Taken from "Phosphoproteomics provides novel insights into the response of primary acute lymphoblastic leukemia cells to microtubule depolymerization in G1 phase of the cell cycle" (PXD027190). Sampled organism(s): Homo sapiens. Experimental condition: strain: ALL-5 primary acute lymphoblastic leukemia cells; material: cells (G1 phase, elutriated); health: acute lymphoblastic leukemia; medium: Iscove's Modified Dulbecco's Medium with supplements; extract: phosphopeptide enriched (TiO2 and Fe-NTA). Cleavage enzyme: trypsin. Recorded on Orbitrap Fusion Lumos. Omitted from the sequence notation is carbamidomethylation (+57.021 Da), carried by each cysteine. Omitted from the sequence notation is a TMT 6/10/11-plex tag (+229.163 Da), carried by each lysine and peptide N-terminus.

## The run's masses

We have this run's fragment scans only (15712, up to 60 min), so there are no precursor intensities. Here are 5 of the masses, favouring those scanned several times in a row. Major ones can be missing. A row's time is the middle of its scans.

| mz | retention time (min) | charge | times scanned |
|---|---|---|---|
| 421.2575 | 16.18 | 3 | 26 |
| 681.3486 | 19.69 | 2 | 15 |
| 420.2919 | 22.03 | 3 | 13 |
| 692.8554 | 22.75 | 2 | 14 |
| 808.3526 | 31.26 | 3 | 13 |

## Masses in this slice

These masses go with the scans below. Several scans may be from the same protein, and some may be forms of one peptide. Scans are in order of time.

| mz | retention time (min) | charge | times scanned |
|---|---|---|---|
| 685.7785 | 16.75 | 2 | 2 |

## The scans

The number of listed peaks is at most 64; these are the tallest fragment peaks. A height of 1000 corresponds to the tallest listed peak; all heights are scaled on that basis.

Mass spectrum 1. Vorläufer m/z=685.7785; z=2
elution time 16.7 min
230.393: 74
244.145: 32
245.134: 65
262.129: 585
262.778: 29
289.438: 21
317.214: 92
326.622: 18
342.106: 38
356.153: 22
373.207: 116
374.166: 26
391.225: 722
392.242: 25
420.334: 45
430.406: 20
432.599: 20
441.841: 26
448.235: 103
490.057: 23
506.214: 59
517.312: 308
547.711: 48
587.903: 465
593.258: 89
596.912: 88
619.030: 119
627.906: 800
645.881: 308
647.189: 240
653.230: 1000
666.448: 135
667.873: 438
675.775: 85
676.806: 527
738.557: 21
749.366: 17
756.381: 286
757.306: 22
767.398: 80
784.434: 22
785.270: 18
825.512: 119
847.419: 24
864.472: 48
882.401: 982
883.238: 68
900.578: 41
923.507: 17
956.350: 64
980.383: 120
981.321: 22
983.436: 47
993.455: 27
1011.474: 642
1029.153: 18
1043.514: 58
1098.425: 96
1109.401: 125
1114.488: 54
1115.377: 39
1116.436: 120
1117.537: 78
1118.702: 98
Peak assignments:
ion	m/z
y4+	506.21
y5+	593.26
b1+	317.21
b2+	448.24
b6+	980.38
b7+	1109.40
y2-H2O+	244.15
y3-NH3+	374.17
y8-H3PO4+	956.35
b6-H3PO4+	882.40
b8-H3PO4+	1098.43
Ranked matches: {"SMS(+79.97)YSDESR": "more likely than not", "SMSYS(+79.97)DESR": "less likely"}
The fragments leave the site open.
Protein: Serine/threonine-protein kinase SMG1 (SMG1, Q96Q15)

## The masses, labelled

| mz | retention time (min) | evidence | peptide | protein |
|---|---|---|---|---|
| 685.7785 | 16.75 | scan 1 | SMS(+79.97)YSDESR (site uncertain) | SMG1 |